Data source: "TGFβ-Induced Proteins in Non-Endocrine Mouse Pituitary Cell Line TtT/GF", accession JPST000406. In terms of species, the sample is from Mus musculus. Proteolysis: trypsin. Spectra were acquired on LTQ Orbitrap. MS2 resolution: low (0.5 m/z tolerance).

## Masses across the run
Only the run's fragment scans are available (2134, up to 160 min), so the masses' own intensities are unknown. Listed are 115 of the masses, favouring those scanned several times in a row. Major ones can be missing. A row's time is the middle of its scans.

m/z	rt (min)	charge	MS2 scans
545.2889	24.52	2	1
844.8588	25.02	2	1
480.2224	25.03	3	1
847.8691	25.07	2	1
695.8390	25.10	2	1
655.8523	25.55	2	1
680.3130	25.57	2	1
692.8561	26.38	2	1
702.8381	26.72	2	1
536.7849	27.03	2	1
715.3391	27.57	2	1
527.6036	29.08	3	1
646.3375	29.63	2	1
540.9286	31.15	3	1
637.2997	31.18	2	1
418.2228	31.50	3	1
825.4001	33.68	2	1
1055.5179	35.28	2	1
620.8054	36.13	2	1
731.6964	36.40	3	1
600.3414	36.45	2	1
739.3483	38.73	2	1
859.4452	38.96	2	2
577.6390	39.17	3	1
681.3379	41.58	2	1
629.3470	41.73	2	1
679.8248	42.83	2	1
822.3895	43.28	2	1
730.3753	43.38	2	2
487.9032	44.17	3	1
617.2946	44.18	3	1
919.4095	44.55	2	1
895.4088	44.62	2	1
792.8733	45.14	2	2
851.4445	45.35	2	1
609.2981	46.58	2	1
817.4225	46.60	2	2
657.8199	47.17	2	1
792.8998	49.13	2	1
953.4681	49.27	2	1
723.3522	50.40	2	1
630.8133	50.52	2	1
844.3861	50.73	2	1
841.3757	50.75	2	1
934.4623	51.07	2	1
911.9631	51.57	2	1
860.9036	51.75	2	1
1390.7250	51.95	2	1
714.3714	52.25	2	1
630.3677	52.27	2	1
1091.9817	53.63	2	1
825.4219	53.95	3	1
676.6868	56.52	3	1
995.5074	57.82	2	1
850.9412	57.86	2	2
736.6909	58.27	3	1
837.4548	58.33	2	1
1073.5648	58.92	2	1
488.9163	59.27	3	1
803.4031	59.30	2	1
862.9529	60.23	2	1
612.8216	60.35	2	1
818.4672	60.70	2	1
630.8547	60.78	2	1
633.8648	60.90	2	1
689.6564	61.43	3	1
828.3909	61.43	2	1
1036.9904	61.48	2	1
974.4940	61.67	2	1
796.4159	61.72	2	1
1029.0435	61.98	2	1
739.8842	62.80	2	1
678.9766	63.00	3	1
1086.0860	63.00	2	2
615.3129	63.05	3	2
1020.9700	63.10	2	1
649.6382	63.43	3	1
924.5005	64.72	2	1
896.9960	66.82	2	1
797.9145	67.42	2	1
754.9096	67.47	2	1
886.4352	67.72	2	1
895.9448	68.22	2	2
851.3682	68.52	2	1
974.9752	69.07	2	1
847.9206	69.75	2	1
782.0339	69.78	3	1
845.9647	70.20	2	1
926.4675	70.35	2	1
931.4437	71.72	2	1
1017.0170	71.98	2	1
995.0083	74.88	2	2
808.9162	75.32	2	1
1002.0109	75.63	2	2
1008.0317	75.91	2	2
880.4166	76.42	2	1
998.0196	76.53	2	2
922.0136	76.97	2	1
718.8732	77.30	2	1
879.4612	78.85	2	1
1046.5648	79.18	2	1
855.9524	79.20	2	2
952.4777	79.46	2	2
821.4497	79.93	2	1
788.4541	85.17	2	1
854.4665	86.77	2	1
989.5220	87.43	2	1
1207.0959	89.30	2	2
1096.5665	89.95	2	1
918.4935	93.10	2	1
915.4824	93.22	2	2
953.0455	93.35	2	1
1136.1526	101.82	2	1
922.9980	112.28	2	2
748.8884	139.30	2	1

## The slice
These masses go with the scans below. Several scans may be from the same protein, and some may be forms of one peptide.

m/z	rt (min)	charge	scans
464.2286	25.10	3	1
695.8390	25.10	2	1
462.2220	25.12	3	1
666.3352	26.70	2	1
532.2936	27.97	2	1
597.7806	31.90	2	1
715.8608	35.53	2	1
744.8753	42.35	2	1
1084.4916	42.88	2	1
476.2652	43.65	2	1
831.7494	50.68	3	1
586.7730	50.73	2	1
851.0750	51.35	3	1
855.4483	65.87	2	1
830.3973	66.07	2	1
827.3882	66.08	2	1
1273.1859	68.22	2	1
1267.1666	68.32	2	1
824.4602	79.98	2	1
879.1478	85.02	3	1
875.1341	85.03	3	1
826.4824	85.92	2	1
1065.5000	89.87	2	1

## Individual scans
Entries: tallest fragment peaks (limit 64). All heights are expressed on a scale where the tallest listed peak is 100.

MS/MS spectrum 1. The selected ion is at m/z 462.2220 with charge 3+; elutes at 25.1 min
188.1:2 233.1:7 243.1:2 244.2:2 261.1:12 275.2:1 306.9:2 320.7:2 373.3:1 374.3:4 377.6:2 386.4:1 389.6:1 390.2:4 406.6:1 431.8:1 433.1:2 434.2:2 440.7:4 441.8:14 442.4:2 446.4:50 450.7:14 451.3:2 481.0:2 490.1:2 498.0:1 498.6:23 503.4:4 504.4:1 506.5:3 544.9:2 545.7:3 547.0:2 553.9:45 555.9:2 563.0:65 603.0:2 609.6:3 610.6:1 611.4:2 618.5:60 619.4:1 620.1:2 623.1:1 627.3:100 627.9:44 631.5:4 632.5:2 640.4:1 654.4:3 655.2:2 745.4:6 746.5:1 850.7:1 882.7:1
Peptide call: MEELHNQEVQK
Probability: 0.99
Peak identities:
374.3 → y3
631.5 → y5
745.4 → y6
498.6 → y8++
563.0 → y9++
627.3 → y10++
261.1 → b2
390.2 → b3
320.7 → b5++
377.6 → b6++
506.5 → b8++
553.9 → y9-H2O++
618.5 → y10-H2O++
233.1 → a2
441.8 → b7++ or y7++
746.5 → y6 isotope

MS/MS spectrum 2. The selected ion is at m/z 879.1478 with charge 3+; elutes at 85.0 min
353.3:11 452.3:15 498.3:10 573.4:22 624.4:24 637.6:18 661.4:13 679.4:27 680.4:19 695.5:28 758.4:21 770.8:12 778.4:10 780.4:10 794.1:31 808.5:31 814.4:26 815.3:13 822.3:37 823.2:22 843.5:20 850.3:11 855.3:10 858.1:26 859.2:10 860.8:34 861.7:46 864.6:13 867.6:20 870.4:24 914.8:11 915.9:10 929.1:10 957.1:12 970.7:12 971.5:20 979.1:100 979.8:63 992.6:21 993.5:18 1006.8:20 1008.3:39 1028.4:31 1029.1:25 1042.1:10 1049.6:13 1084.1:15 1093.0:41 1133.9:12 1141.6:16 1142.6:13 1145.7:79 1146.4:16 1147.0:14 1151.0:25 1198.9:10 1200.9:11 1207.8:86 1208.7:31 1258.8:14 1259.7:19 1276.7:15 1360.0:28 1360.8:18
Peptide call: SK(+6.02)DDQVTVIGAGVTLHEALAAAESLK(+6.02)
Probability: 0.99
Peak identities:
353.3 → y3
624.4 → y6
695.5 → y7
808.5 → y8
1145.7 → y11
573.4 → y11++
1258.8 → y12
758.4 → y15++
794.1 → y16++
822.3 → y17++
979.1 → y20++
1028.4 → y21++
1093.0 → y22++
1207.8 → y24++
452.3 → b4
679.4 → b6
780.4 → b7
992.6 → b9
1049.6 → b10
1276.7 → b13
814.4 → b16++
914.8 → b18++
1006.8 → b20++
1042.1 → b21++
1198.9 → y24-H2O++
661.4 → b6-H2O

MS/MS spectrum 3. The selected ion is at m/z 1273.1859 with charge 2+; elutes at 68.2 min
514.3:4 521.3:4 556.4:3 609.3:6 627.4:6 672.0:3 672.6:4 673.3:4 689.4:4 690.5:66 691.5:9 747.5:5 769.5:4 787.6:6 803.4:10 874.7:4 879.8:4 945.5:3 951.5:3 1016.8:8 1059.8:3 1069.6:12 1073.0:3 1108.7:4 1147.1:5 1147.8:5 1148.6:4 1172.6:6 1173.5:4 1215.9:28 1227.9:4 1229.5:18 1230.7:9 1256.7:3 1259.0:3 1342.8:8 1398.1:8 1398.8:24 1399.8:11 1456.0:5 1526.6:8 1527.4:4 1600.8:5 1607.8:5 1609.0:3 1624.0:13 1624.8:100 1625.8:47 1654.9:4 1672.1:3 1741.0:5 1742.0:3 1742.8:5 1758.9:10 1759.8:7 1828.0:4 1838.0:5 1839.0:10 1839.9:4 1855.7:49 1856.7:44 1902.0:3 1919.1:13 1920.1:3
Peptide call: DTIALLC(+57.02)K(+6.02)PEPELNAAIPSANPAK(+6.02)
Probability: 0.99
Peak identities:
690.5 → y7
803.4 → y8
874.7 → y9
945.5 → y10
1059.8 → y11
1172.6 → y12
1398.8 → y14
1624.8 → y16
1758.9 → y17
1919.1 → y18
1016.8 → y19++
1073.0 → y20++
1108.7 → y21++
1215.9 → y23++
514.3 → b5
627.4 → b6
1147.8 → b10
1600.8 → b14
1742.8 → b16
1855.7 → b17
673.3 → y7-NH3
1607.8 → y16-NH3
1741.0 → y17-H2O
1902.0 → y18-NH3
609.3 → b6-H2O
769.5 → b7-H2O
1654.9 → b15-NH3
1838.0 → b17-H2O
1839.0 → b17-NH3
1828.0 → a17
691.5 → y7 isotope
1148.6 → b10 isotope
1173.5 → y12 isotope
1399.8 → y14 isotope
1609.0 → y16-NH3 isotope
1625.8 → y16 isotope
1759.8 → y17 isotope
1839.9 → b17-NH3 isotope
1856.7 → b17 isotope
1920.1 → y18 isotope

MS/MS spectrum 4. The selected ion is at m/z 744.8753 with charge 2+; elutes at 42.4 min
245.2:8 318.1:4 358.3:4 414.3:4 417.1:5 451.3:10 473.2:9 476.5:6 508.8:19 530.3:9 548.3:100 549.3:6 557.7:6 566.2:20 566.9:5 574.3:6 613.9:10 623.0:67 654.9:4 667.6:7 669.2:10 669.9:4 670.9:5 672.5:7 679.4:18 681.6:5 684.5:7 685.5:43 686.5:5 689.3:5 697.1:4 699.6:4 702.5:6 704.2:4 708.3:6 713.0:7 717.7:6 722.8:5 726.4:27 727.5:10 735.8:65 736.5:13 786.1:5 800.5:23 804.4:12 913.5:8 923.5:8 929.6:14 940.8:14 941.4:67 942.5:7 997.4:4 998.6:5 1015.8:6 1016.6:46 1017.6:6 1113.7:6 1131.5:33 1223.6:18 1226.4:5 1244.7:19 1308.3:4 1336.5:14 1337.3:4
Peptide call: MLLDSEDHPGQLK(+6.02)
Probability: 0.99
Peak identities:
451.3 → y4
685.5 → y6
800.5 → y7
929.6 → y8
1016.6 → y9
508.8 → y9++
1131.5 → y10
566.2 → y10++
1244.7 → y11
623.0 → y11++
679.4 → y12++
245.2 → b2
358.3 → b3
473.2 → b4
689.3 → b6
804.4 → b7
941.4 → b8
1223.6 → b11
669.2 → b12++
530.3 → y5-H2O
998.6 → y9-H2O
1113.7 → y10-H2O
613.9 → y11-H2O++
923.5 → b8-H2O
913.5 → a8
548.3 → y5 or b10++
735.8 → precursor-H2O++
686.5 → y6 isotope
942.5 → b8 isotope
1017.6 → y9 isotope

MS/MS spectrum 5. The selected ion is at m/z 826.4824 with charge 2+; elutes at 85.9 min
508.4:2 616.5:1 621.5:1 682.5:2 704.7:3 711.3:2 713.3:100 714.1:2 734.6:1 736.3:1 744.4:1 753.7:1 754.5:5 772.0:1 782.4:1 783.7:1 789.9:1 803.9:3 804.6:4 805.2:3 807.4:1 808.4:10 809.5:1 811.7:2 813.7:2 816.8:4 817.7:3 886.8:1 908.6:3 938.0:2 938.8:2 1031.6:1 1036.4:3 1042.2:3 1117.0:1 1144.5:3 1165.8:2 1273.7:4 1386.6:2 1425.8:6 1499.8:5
Peptide call: LLPYEQSSLLELIK(+6.02)
Probability: 0.99
Peak identities:
908.6 → y8
1036.4 → y9
1165.8 → y10
1425.8 → y12
713.3 → y12++
1144.5 → b10
1273.7 → b11
1499.8 → b13
804.6 → y7-NH3

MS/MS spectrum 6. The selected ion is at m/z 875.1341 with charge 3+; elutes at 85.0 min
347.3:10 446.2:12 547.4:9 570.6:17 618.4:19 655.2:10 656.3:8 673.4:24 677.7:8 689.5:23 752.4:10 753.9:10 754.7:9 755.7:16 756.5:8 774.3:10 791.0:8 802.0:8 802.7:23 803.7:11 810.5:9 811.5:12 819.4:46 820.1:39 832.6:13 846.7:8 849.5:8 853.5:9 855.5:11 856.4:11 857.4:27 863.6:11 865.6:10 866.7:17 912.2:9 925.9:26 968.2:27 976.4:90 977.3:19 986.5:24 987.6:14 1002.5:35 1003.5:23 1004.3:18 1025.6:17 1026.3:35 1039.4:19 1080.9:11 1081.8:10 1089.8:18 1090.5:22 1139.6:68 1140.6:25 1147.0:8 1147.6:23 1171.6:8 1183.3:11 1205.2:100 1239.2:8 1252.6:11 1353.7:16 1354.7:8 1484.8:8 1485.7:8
Peptide call: SKDDQVTVIGAGVTLHEALAAAESLK
Probability: 0.99
Peak identities:
347.3 → y3
547.4 → y5
618.4 → y6
689.5 → y7
1002.5 → y10
1139.6 → y11
755.7 → y15++
791.0 → y16++
819.4 → y17++
925.9 → y19++
976.4 → y20++
1089.8 → y22++
1147.0 → y23++
446.2 → b4
673.4 → b6
774.3 → b7
986.5 → b9
1171.6 → b12
1484.8 → b15
811.5 → b16++
968.2 → b19++
1039.4 → b21++
1239.2 → b25++
810.5 → y17-H2O++
655.2 → b6-H2O
855.5 → b8-H2O or y9-H2O
1025.6 → y21++ or b10-H2O
1252.6 → y12 or b13-H2O
1353.7 → y13 or b14-H2O
987.6 → b9 isotope
1140.6 → y11 isotope
1485.7 → b15 isotope

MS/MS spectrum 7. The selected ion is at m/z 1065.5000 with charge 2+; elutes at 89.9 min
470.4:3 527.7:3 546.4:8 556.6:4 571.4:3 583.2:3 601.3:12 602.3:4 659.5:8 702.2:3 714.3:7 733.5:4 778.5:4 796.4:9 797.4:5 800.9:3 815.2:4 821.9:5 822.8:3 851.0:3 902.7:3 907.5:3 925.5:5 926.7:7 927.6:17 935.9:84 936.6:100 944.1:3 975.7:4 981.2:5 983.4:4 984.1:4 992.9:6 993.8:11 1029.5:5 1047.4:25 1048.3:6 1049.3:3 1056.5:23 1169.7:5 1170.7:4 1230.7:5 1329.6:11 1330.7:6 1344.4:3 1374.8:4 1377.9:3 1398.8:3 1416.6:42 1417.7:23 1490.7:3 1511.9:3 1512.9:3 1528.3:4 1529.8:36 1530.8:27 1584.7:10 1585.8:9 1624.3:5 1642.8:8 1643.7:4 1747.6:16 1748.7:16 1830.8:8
Peptide call: SGDPMILSC(+57.02)LMEHLYTEK(+6.02)
Probability: 0.99
Peak identities:
546.4 → y4
659.5 → y5
796.4 → y6
925.5 → y7
1169.7 → y9
1329.6 → y10
1416.6 → y11
1529.8 → y12
1642.8 → y13
821.9 → y13++
935.9 → y15++
993.8 → y16++
601.3 → b6
714.3 → b7
1584.7 → b14
1747.6 → b15
778.5 → y6-H2O
907.5 → y7-H2O
583.2 → b6-H2O
1830.8 → b16-H2O
602.3 → b6 isotope
797.4 → y6 isotope
1170.7 → y9 isotope
1330.7 → y10 isotope
1417.7 → y11 isotope
1530.8 → y12 isotope
1585.8 → b14 isotope
1643.7 → y13 isotope
1748.7 → b15 isotope

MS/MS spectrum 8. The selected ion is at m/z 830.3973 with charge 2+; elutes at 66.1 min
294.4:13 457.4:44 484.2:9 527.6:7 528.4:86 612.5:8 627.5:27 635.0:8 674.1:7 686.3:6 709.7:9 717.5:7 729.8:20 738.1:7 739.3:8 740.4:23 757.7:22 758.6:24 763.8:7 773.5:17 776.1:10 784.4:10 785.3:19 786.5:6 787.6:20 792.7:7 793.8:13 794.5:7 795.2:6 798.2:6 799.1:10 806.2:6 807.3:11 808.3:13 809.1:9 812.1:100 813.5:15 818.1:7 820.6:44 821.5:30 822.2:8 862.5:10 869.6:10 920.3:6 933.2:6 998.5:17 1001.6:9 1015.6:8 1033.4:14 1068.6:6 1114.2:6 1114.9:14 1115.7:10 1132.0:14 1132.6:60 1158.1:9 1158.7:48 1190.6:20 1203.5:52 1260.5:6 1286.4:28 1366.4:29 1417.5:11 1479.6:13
Peptide call: GGQMQC(+57.02)EELVAYLR(+6.02)
Probability: 0.99
Peak identities:
294.4 → y2
457.4 → y3
528.4 → y4
627.5 → y5
740.4 → y6
869.6 → y7
998.5 → y8
1158.7 → y9
1286.4 → y10
1417.5 → y11
709.7 → y11++
773.5 → y12++
920.3 → b8
1033.4 → b9
1132.6 → b10
1203.5 → b11
1366.4 → b12
1479.6 → b13
635.0 → y10-H2O++
484.2 → b5-H2O
1015.6 → b9-H2O

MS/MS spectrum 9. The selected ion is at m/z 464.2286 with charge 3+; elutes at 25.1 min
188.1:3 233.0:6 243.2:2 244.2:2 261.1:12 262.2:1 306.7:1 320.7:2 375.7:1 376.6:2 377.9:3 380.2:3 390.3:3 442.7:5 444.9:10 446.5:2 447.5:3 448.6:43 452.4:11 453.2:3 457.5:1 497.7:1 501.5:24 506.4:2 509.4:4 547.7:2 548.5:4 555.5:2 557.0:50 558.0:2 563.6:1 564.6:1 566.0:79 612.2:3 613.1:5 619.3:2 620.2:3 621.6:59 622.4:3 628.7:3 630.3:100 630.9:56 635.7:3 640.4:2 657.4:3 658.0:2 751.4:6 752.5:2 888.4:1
Relative to scan 1, this peptide measures about 6.02 Da heavier. The peaks in common include that scan's b2, b3 and b8++. Shifted by that mass, divided by the ion's charge: scan 1's y3 to 380.2, y6 to 751.4, y8++ to 501.5, y9++ to 566.0, y10++ to 630.3.
Peptide call: MEELHNQEVQK(+6.02)
Probability: 0.99
Peak identities:
380.2 → y3
509.4 → y4
751.4 → y6
444.9 → y7++
501.5 → y8++
566.0 → y9++
630.3 → y10++
261.1 → b2
390.3 → b3
506.4 → b8++
557.0 → y9-H2O++
233.0 → a2
752.5 → y6 isotope

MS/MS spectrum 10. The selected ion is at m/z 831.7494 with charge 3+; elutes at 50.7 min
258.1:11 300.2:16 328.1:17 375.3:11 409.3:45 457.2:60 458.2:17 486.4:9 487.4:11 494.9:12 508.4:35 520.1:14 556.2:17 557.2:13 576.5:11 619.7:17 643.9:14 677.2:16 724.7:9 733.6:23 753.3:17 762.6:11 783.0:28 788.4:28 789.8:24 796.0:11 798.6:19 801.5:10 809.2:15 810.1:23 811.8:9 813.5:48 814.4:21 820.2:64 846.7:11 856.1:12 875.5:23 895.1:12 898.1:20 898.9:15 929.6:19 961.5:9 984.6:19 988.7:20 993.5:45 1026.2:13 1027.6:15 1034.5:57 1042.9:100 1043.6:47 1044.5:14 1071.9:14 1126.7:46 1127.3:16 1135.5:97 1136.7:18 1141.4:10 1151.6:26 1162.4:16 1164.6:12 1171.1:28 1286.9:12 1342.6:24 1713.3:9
Peptide call: TSR(+6.02)PENAIIYSNNEDFQVGQAK(+6.02)
Probability: 0.99
Peak identities:
409.3 → y4
508.4 → y5
1027.6 → y9
1141.4 → y10
1342.6 → y12
753.3 → y13++
810.1 → y14++
875.5 → b8
988.7 → b9
494.9 → b9++
1151.6 → b10
576.5 → b10++
677.2 → b12++
798.6 → b14++
856.1 → b15++
929.6 → b16++
993.5 → b17++
1042.9 → b18++
1135.5 → b20++
1171.1 → b21++
984.6 → b17-H2O++
1126.7 → b20-H2O++
1034.5 → b18-H2O++ or b18-NH3++
1071.9 → y19++ or b19++

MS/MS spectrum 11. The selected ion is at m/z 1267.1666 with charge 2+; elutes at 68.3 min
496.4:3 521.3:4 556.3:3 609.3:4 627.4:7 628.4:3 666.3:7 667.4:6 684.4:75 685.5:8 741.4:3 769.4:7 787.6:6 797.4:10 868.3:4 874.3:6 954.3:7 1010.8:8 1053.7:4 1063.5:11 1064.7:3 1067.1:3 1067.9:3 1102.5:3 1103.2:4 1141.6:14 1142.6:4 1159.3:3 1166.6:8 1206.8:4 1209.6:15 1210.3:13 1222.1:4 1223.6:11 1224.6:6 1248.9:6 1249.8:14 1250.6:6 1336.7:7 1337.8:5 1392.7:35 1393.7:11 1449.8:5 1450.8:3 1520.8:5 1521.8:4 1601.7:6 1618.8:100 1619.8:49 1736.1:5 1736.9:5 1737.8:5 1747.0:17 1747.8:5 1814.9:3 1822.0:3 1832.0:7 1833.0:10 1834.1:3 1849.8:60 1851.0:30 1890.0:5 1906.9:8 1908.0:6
Compared with scan 3, the neutral mass is about 12.04 Da lighter. Shared peaks include that scan's b6. Moved by the same mass, divided by the ion's charge: scan 3's y17 to 1747.0, y18 to 1906.9, y20++ to 1067.1, y21++ to 1102.5, y23++ to 1209.6.
Peptide call: DTIALLC(+57.02)KPEPELNAAIPSANPAK
Probability: 0.99
Peak identities:
684.4 → y7
797.4 → y8
1053.7 → y11
1166.6 → y12
1392.7 → y14
1618.8 → y16
1747.0 → y17
1906.9 → y18
1067.1 → y20++
1102.5 → y21++
1159.3 → y22++
1209.6 → y23++
627.4 → b6
1141.6 → b10
1849.8 → b17
666.3 → y7-H2O
1601.7 → y16-NH3
1890.0 → y18-NH3
609.3 → b6-H2O
769.4 → b7-H2O
1832.0 → b17-H2O
1833.0 → b17-NH3
1822.0 → a17
628.4 → b6 isotope
685.5 → y7 isotope
1142.6 → b10 isotope
1393.7 → y14 isotope
1619.8 → y16 isotope
1747.8 → y17 isotope
1834.1 → b17-NH3 isotope
1908.0 → y18 isotope

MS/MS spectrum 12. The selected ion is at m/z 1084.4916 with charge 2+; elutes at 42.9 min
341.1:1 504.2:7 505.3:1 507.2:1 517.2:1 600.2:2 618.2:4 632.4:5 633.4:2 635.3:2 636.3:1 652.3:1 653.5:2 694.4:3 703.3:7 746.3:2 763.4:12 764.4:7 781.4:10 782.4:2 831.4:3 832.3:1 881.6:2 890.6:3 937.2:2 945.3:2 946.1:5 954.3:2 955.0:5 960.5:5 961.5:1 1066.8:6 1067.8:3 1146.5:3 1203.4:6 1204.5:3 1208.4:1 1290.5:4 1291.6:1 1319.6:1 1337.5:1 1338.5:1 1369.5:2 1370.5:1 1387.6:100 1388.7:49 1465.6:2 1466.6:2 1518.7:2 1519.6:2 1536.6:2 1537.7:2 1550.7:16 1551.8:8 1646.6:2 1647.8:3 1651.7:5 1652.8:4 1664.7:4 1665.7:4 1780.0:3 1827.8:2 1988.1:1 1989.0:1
Peptide call: FIQQTYPSGGEEQAQYC(+57.02)R(+6.02)
Probability: 0.99
Peak identities:
341.1 → y2
504.2 → y3
632.4 → y4
703.3 → y5
831.4 → y6
960.5 → y7
1146.5 → y9
1203.4 → y10
1290.5 → y11
1387.6 → y12
694.4 → y12++
1550.7 → y13
1651.7 → y14
890.6 → y15++
954.3 → y16++
618.2 → b5
781.4 → b6
1536.6 → b14
1664.7 → b15
1827.8 → b16
1369.5 → y12-H2O
945.3 → y16-H2O++
763.4 → b6-H2O
1319.6 → b12-H2O
1518.7 → b14-H2O
1647.8 → b15-NH3
505.3 → y3 isotope
633.4 → y4 isotope
782.4 → b6 isotope
832.3 → y6 isotope
961.5 → y7 isotope
1204.5 → y10 isotope
1291.6 → y11 isotope
1388.7 → y12 isotope
1537.7 → b14 isotope
1551.8 → y13 isotope
1652.8 → y14 isotope
1665.7 → b15 isotope

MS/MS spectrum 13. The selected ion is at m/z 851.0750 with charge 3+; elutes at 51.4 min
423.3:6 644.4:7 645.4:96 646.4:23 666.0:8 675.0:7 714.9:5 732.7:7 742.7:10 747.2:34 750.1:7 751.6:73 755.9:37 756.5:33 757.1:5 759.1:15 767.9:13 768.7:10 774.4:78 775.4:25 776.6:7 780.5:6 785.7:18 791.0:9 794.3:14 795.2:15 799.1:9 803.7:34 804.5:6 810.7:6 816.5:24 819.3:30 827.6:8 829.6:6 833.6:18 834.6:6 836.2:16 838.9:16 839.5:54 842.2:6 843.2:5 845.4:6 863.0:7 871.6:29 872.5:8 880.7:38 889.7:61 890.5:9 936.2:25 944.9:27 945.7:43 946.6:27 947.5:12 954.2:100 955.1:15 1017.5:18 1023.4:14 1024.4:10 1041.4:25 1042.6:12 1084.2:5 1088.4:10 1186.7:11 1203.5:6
Peptide call: ETAAAHQASSSPPIDAATAEPYGFR(+6.02)
Probability: 0.99
Peak identities:
645.4 → y5
774.4 → y6
423.3 → y7++
1017.5 → y9
1203.5 → y11
755.9 → y14++
780.5 → b8
1041.4 → b11
675.0 → b14++
767.9 → b16++
803.7 → b17++
889.7 → b19++
954.2 → b20++
1084.2 → b22++
1023.4 → b11-H2O
666.0 → b14-H2O++
759.1 → b16-H2O++
944.9 → b20-H2O++
646.4 → y5 isotope
775.4 → y6 isotope
1042.6 → b11 isotope

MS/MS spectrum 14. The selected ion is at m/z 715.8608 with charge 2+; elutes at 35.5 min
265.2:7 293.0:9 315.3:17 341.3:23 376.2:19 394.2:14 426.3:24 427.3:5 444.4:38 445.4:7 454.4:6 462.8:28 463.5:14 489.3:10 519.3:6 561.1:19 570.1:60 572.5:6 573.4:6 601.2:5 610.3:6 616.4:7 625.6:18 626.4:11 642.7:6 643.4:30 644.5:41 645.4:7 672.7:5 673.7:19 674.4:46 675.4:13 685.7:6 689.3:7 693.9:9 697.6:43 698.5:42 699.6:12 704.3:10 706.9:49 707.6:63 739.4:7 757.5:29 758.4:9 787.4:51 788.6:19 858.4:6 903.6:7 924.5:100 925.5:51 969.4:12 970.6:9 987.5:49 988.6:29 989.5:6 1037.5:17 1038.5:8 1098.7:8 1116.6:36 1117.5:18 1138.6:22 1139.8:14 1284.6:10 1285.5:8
Peptide call: YETIHLTEEPAK
Probability: 0.99
Peak identities:
315.3 → y3
444.4 → y4
674.4 → y6
787.4 → y7
924.5 → y8
462.8 → y8++
1037.5 → y9
519.3 → y9++
1138.6 → y10
570.1 → y10++
293.0 → b2
644.5 → b5
757.5 → b6
858.4 → b7
987.5 → b8
1116.6 → b9
1284.6 → b11
426.3 → y4-H2O
376.2 → b3-H2O
489.3 → b4-H2O
739.4 → b6-H2O
265.2 → a2
616.4 → a5
394.2 → b3 or y7++
706.9 → precursor-H2O++
445.4 → y4 isotope
645.4 → b5 isotope
675.4 → y6 isotope
758.4 → b6 isotope
788.6 → y7 isotope
925.5 → y8 isotope
988.6 → b8 isotope
1038.5 → y9 isotope
1117.5 → b9 isotope
1139.8 → y10 isotope
1285.5 → b11 isotope

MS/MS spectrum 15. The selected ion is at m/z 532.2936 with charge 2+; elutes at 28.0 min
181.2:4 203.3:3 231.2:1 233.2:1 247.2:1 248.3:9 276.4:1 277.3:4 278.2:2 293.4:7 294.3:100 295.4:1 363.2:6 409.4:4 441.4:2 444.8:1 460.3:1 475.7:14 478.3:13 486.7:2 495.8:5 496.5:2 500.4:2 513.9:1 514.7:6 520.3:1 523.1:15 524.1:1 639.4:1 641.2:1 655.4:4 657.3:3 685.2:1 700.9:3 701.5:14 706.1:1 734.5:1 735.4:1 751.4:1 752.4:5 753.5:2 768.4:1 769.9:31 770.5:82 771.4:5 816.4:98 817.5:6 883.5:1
Peptide call: LK(+6.02)DYEDLR(+6.02)
Probability: 0.99
Peak identities:
181.2 → y1
294.3 → y2
409.4 → y3
701.5 → y5
816.4 → y6
475.7 → y7++
248.3 → b2
363.2 → b3
655.4 → b5
770.5 → b6
277.3 → y2-NH3
752.4 → b6-H2O
523.1 → precursor-H2O++
771.4 → b6 isotope
817.5 → y6 isotope

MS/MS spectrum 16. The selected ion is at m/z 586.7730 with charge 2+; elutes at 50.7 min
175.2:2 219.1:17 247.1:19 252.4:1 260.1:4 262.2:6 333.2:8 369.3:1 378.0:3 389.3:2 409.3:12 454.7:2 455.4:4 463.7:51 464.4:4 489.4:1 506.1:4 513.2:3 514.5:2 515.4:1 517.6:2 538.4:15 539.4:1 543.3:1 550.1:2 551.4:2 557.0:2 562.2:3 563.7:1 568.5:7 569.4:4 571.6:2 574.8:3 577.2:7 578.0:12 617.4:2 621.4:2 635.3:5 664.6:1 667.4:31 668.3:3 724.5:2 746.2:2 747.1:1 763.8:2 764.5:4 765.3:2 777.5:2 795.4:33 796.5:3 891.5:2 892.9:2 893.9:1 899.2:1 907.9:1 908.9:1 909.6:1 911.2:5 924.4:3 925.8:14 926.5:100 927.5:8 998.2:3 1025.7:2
Peptide call: FVMQEEFSR
Probability: 0.99
Peak identities:
175.2 → y1
262.2 → y2
409.3 → y3
538.4 → y4
667.4 → y5
795.4 → y6
926.5 → y7
463.7 → y7++
247.1 → b2
635.3 → b5
764.5 → b6
777.5 → y6-H2O
617.4 → b5-H2O
219.1 → a2
578.0 → precursor-H2O++
539.4 → y4 isotope
668.3 → y5 isotope
765.3 → b6 isotope
796.5 → y6 isotope
927.5 → y7 isotope

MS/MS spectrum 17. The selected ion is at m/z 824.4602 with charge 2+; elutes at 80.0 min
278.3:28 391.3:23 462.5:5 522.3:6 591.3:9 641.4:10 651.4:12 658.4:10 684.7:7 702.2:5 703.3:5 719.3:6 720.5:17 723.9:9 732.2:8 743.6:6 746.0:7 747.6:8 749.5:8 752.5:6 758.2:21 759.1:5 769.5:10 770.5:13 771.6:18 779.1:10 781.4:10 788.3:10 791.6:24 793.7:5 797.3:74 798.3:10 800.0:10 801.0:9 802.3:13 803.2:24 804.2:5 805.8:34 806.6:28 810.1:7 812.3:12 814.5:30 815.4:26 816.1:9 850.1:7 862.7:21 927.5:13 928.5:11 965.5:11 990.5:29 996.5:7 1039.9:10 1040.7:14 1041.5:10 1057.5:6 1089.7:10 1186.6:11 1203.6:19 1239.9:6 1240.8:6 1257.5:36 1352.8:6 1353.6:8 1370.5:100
Peptide call: LAFLNVQAAEEALPR(+6.02)
Probability: 0.99
Peak identities:
278.3 → y2
391.3 → y3
462.5 → y4
591.3 → y5
720.5 → y6
791.6 → y7
862.7 → y8
990.5 → y9
1089.7 → y10
1203.6 → y11
658.4 → b6
1057.5 → b10
1186.6 → b11
1257.5 → b12
1370.5 → b13
641.4 → b6-NH3
769.5 → b7-NH3
1040.7 → b10-NH3
1240.8 → b12-NH3
1352.8 → b13-H2O
1353.6 → b13-NH3
1041.5 → b10-NH3 isotope

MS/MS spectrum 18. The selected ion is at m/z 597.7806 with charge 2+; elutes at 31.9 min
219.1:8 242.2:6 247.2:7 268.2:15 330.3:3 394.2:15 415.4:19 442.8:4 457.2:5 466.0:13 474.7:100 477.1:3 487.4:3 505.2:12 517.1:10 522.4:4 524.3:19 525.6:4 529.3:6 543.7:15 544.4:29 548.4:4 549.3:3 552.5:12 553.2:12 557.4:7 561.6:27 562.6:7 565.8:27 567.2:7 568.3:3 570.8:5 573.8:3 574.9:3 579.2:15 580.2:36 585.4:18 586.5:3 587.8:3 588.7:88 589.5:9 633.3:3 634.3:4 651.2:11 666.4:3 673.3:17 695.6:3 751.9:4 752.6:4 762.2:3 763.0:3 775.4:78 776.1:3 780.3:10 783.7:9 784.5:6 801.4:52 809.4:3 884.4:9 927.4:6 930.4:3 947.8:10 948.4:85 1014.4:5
Against scan 16, the neutral mass is about 22.02 Da heavier. Shared peaks include scan 16's b2. Shifted by that mass, divided by the ion's charge: scan 16's y7 to 948.4, y7++ to 474.7.
Peptide call: FVM(+15.99)QEEFSR(+6.02)
Probability: 0.99
Peak identities:
268.2 → y2
415.4 → y3
544.4 → y4
673.3 → y5
801.4 → y6
948.4 → y7
474.7 → y7++
524.3 → y8++
247.2 → b2
394.2 → b3
522.4 → b4
651.2 → b5
780.3 → b6
927.4 → b7
1014.4 → b8
930.4 → y7-H2O
505.2 → b4-NH3
633.3 → b5-H2O
634.3 → b5-NH3
219.1 → a2
588.7 → precursor-H2O++

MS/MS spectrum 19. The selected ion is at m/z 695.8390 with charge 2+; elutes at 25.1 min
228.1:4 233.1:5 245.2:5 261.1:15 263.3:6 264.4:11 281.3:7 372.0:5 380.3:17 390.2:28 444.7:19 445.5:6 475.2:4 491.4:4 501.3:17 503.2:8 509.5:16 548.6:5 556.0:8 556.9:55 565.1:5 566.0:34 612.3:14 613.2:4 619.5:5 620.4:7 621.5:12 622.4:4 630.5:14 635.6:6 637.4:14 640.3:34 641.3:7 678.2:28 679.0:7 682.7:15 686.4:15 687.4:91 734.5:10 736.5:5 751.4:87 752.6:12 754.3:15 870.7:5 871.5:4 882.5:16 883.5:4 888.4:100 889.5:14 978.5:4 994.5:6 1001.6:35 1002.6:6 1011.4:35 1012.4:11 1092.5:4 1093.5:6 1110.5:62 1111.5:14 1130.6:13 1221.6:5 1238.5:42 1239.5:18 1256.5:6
The same neutral mass as scan 9, in a different charge state and at about the same time. Shared peaks include scan 9's b3, y3, y4, y6, y7++, y8++, y9++ and y10++.
Peptide call: MEELHNQEVQK(+6.02)
Probability: 0.99
Peak identities:
281.3 → y2
380.3 → y3
509.5 → y4
637.4 → y5
751.4 → y6
888.4 → y7
444.7 → y7++
1001.6 → y8
501.3 → y8++
1130.6 → y9
566.0 → y9++
630.5 → y10++
261.1 → b2
390.2 → b3
503.2 → b4
640.3 → b5
754.3 → b6
882.5 → b7
1011.4 → b8
1110.5 → b9
1238.5 → b10
263.3 → y2-H2O
491.4 → y4-H2O
619.5 → y5-H2O
620.4 → y5-NH3
556.9 → y9-H2O++
621.5 → y10-H2O++
372.0 → b3-H2O
736.5 → b6-H2O
994.5 → b8-NH3
1092.5 → b9-H2O
1093.5 → b9-NH3
1221.6 → b10-NH3
233.1 → a2
475.2 → a4
612.3 → a5
641.3 → b5 isotope
752.6 → y6 isotope
883.5 → b7 isotope
889.5 → y7 isotope
1002.6 → y8 isotope
1012.4 → b8 isotope
1111.5 → b9 isotope
1239.5 → b10 isotope

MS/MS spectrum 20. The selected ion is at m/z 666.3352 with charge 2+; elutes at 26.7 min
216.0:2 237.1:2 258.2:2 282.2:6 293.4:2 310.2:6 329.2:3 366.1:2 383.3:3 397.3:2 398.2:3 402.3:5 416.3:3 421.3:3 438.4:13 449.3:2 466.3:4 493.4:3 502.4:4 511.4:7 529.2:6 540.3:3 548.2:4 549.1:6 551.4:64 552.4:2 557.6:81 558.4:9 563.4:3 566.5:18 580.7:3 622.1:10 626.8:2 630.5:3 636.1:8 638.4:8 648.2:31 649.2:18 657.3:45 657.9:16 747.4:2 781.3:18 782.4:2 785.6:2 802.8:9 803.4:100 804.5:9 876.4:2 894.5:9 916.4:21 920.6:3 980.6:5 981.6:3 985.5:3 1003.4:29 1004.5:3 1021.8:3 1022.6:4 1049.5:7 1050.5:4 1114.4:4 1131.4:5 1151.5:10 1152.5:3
Peptide call: AEQSLHDLQER(+6.02)
Probability: 0.99
Peak identities:
310.2 → y2
438.4 → y3
551.4 → y4
803.4 → y6
402.3 → y6++
916.4 → y7
1003.4 → y8
566.5 → y9++
329.2 → b3
416.3 → b4
529.2 → b5
781.3 → b7
894.5 → b8
1022.6 → b9
1151.5 → b10
421.3 → y3-NH3
985.5 → y8-H2O
622.1 → y10-H2O++
398.2 → b4-H2O
511.4 → b5-H2O
648.2 → b6-H2O
876.4 → b8-H2O
638.4 → a6
657.3 → precursor-H2O++
552.4 → y4 isotope
782.4 → b7 isotope
804.5 → y6 isotope
1152.5 → b10 isotope

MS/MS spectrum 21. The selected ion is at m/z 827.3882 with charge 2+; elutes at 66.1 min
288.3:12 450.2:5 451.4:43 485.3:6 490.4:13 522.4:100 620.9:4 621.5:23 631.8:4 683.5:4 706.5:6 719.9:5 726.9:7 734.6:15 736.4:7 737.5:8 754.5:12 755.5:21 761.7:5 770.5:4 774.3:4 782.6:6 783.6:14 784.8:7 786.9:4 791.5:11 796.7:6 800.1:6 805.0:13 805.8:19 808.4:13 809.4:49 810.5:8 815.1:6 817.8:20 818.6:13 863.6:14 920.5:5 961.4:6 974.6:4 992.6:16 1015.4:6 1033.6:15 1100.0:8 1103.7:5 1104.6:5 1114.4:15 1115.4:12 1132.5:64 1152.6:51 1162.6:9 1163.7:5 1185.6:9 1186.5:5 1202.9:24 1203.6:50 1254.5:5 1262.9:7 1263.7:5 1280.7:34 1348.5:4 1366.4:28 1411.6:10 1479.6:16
Against scan 8, the neutral mass is about 6.02 Da lighter. Shared peaks include scan 8's b8, b9, b10, b11, b12 and b13. Shifted by that mass: that scan's y2 to 288.3, y3 to 451.4, y4 to 522.4, y5 to 621.5, y6 to 734.6.
Peptide call: GGQMQC(+57.02)EELVAYLR
Probability: 0.99
Peak identities:
288.3 → y2
451.4 → y3
522.4 → y4
621.5 → y5
734.6 → y6
863.6 → y7
992.6 → y8
1152.6 → y9
1280.7 → y10
1411.6 → y11
706.5 → y11++
770.5 → y12++
791.5 → b7
920.5 → b8
1033.6 → b9
1132.5 → b10
1203.6 → b11
1366.4 → b12
1479.6 → b13
974.6 → y8-H2O
1262.9 → y10-H2O
485.3 → b5-NH3
774.3 → b7-NH3
1015.4 → b9-H2O
1114.4 → b10-H2O
1185.6 → b11-H2O
1115.4 → b10-H2O isotope

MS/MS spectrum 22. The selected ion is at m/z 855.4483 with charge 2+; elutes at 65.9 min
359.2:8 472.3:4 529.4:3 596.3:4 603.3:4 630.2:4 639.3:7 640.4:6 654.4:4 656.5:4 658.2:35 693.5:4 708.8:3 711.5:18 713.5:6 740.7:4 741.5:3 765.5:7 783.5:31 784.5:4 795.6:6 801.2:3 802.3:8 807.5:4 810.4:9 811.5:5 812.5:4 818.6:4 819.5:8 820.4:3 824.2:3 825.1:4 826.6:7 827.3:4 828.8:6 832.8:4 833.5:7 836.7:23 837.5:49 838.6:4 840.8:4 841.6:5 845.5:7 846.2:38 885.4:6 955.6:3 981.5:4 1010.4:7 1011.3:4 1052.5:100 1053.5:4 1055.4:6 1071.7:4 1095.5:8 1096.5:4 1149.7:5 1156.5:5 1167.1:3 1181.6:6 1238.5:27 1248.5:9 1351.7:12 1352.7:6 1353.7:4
Peptide call: C(+57.02)VVLGEPPPTVVWEK
Probability: 0.99
Peak identities:
955.6 → y8
1052.5 → y9
1181.6 → y10
1238.5 → y11
1351.7 → y12
359.2 → b3
472.3 → b4
658.2 → b6
1248.5 → b12
630.2 → a6
846.2 → precursor-H2O++
1053.5 → y9 isotope
1352.7 → y12 isotope

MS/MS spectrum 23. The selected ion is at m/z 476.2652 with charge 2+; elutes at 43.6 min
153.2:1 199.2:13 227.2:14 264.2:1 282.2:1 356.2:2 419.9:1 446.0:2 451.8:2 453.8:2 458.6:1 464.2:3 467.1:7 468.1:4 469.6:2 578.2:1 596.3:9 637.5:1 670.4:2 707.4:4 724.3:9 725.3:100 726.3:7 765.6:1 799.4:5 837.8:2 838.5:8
Peptide call: LLEQWEK(+6.02)
Probability: 0.99
Peak identities:
153.2 → y1
282.2 → y2
596.3 → y4
725.3 → y5
838.5 → y6
227.2 → b2
670.4 → b5
799.4 → b6
707.4 → y5-H2O
199.2 → a2
726.3 → y5 isotope

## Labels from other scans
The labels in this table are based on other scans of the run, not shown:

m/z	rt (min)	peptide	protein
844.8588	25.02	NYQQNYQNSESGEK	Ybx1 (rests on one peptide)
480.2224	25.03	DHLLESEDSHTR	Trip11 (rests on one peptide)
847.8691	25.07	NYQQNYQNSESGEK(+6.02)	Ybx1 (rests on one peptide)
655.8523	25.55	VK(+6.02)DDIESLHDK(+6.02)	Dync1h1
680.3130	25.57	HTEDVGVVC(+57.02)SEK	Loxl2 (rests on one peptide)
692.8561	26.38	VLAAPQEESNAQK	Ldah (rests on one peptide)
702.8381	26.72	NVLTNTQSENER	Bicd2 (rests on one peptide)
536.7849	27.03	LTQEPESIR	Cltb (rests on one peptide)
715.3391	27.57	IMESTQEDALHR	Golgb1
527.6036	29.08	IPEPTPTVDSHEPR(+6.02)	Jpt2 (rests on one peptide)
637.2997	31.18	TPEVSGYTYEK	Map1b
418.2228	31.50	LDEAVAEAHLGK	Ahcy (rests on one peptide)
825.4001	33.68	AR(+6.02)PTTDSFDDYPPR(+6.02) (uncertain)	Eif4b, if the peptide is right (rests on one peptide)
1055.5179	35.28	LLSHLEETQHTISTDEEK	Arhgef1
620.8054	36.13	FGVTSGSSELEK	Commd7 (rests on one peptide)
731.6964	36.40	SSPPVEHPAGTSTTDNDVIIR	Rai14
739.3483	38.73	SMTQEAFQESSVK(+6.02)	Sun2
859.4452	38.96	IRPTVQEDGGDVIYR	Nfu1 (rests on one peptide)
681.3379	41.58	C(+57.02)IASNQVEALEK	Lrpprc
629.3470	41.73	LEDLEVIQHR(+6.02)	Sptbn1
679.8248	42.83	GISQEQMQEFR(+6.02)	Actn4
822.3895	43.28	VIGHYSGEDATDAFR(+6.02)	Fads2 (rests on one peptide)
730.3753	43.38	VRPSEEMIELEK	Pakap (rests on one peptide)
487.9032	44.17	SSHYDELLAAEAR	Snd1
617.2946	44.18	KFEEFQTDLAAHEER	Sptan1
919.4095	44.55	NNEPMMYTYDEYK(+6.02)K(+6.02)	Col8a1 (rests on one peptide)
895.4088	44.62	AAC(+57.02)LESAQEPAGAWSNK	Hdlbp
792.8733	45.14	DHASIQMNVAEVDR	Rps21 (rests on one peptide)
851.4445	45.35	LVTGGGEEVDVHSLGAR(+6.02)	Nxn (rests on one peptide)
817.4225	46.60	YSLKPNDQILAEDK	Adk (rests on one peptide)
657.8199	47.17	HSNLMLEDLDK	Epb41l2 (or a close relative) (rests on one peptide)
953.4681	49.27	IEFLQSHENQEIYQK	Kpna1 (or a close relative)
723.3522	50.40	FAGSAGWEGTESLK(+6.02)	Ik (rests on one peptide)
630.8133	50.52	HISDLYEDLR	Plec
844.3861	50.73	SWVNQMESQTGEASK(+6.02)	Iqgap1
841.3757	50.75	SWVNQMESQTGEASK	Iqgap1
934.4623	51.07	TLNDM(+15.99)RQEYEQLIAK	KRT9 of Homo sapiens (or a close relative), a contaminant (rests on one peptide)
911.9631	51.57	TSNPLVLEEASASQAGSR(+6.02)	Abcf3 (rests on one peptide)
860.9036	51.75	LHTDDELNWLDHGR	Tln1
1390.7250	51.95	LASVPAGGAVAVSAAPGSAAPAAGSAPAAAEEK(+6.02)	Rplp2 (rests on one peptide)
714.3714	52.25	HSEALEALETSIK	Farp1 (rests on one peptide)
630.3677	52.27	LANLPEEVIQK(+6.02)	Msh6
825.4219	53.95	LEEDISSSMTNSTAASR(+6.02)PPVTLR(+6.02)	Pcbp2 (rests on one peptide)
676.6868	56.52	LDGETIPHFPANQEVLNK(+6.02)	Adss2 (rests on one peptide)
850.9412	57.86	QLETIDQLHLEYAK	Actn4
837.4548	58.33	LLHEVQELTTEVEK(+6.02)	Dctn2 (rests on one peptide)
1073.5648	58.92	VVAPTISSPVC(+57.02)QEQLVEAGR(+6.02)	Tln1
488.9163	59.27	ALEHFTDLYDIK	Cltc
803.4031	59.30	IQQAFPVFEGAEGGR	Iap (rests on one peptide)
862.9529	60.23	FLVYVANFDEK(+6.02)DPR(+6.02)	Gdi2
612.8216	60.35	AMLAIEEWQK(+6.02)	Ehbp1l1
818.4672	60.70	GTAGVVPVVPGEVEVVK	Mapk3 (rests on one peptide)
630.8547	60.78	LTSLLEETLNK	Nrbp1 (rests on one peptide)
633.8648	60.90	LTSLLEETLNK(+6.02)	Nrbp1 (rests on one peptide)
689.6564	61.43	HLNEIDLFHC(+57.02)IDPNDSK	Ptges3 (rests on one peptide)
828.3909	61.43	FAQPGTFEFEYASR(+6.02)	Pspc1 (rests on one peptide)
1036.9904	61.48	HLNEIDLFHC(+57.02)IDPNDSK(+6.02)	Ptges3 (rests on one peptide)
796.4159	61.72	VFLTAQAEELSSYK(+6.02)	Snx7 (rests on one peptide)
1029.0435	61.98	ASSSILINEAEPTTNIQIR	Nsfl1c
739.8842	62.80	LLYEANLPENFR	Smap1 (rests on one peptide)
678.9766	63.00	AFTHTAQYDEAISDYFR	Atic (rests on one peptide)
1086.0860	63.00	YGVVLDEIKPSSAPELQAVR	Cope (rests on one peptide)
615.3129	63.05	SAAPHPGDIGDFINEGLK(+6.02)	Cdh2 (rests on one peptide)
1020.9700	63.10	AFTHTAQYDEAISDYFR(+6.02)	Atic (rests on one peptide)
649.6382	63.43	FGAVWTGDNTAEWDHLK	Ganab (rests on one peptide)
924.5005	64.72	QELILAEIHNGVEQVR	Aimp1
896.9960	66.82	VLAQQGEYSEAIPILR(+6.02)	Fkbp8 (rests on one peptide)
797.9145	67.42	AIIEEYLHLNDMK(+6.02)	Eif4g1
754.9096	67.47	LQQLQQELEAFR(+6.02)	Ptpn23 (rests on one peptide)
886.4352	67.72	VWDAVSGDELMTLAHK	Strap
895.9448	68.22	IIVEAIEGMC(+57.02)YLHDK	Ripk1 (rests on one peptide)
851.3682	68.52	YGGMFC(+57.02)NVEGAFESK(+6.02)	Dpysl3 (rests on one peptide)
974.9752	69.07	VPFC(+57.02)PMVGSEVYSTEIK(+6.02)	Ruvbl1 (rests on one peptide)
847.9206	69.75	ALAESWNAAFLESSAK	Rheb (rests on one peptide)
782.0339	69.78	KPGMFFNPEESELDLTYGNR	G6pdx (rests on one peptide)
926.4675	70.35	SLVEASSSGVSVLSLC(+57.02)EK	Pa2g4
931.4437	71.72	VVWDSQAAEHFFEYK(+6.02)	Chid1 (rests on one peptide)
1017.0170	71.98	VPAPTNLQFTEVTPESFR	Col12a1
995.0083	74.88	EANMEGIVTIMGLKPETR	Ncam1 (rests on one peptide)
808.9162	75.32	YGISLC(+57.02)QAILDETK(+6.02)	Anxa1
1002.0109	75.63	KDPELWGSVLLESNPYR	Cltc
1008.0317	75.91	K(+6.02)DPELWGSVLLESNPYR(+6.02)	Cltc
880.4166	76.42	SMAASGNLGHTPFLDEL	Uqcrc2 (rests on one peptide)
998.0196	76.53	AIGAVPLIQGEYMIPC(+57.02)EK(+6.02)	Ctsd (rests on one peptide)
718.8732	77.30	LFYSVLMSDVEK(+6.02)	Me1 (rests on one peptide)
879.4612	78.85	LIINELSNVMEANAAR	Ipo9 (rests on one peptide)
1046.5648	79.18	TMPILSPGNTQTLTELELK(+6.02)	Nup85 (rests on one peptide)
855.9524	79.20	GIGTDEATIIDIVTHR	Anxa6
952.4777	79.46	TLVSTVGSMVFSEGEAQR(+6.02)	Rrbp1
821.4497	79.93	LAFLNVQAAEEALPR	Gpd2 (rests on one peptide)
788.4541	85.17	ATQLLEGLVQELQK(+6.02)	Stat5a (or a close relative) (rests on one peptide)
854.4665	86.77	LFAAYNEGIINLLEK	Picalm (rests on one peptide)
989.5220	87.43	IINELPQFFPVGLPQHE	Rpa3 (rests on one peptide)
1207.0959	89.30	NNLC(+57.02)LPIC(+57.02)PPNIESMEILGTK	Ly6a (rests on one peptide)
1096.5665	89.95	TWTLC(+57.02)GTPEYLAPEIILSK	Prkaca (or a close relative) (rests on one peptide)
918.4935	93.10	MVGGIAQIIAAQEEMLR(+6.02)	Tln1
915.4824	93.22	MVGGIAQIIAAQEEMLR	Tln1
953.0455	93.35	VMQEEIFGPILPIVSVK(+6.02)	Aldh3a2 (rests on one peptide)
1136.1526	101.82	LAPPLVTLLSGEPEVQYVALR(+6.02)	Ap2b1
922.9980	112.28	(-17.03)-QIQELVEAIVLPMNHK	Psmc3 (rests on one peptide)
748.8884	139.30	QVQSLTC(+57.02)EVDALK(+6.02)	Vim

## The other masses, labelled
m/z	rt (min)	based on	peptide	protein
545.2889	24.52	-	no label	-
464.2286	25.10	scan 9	MEELHNQEVQK(+6.02)	Nono
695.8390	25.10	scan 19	MEELHNQEVQK(+6.02)	Nono
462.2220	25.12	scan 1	MEELHNQEVQK	Nono
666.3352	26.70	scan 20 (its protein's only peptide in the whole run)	AEQSLHDLQER(+6.02)	Stim1 (rests on one peptide)
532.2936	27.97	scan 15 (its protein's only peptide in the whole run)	LK(+6.02)DYEDLR(+6.02)	Lamc1 (rests on one peptide)
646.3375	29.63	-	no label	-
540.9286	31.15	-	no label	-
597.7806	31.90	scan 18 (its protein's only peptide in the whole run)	FVM(+15.99)QEEFSR(+6.02)	Pdia3 (rests on one peptide)
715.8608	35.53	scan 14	YETIHLTEEPAK	Adnp
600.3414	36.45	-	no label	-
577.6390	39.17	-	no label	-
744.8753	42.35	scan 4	MLLDSEDHPGQLK(+6.02)	Pycr2
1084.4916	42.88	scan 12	FIQQTYPSGGEEQAQYC(+57.02)R(+6.02)	Pdcd6ip
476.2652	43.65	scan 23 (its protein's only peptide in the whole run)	LLEQWEK(+6.02)	Mesd (or a close relative) (rests on one peptide)
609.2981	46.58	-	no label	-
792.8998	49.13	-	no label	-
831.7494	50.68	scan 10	TSR(+6.02)PENAIIYSNNEDFQVGQAK(+6.02)	Tkt
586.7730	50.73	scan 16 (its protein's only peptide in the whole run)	FVMQEEFSR	Pdia3 (rests on one peptide)
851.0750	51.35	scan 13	ETAAAHQASSSPPIDAATAEPYGFR(+6.02)	Map1b
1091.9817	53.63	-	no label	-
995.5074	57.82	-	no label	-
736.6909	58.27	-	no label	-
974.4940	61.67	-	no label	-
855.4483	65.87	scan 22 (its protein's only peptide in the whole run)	C(+57.02)VVLGEPPPTVVWEK	Obsl1 (rests on one peptide)
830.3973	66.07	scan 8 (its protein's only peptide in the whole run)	GGQMQC(+57.02)EELVAYLR(+6.02)	Itgav (rests on one peptide)
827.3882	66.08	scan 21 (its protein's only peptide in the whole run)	GGQMQC(+57.02)EELVAYLR	Itgav (rests on one peptide)
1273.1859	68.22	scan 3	DTIALLC(+57.02)K(+6.02)PEPELNAAIPSANPAK(+6.02)	Pdcd6ip
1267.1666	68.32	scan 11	DTIALLC(+57.02)KPEPELNAAIPSANPAK	Pdcd6ip
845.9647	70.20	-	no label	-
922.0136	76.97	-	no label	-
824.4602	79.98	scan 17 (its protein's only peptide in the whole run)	LAFLNVQAAEEALPR(+6.02)	Gpd2 (rests on one peptide)
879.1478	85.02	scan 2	SK(+6.02)DDQVTVIGAGVTLHEALAAAESLK(+6.02)	Tkt
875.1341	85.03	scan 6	SKDDQVTVIGAGVTLHEALAAAESLK	Tkt
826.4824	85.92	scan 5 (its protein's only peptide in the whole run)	LLPYEQSSLLELIK(+6.02)	Washc4 (rests on one peptide)
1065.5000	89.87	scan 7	SGDPMILSC(+57.02)LMEHLYTEK(+6.02)	Glg1

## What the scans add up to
- Scans 2, 6 and 10: 2 peptides of Transketolase (Tkt, P40142). These scans cover residues 472-493 and 498-523 of its 623 residues.
- Scans 3, 11 and 12: 2 peptides of Programmed cell death 6-interacting protein (Pdcd6ip, Q9WU78). These scans cover residues 24-41 and 518-541 of its 869 residues.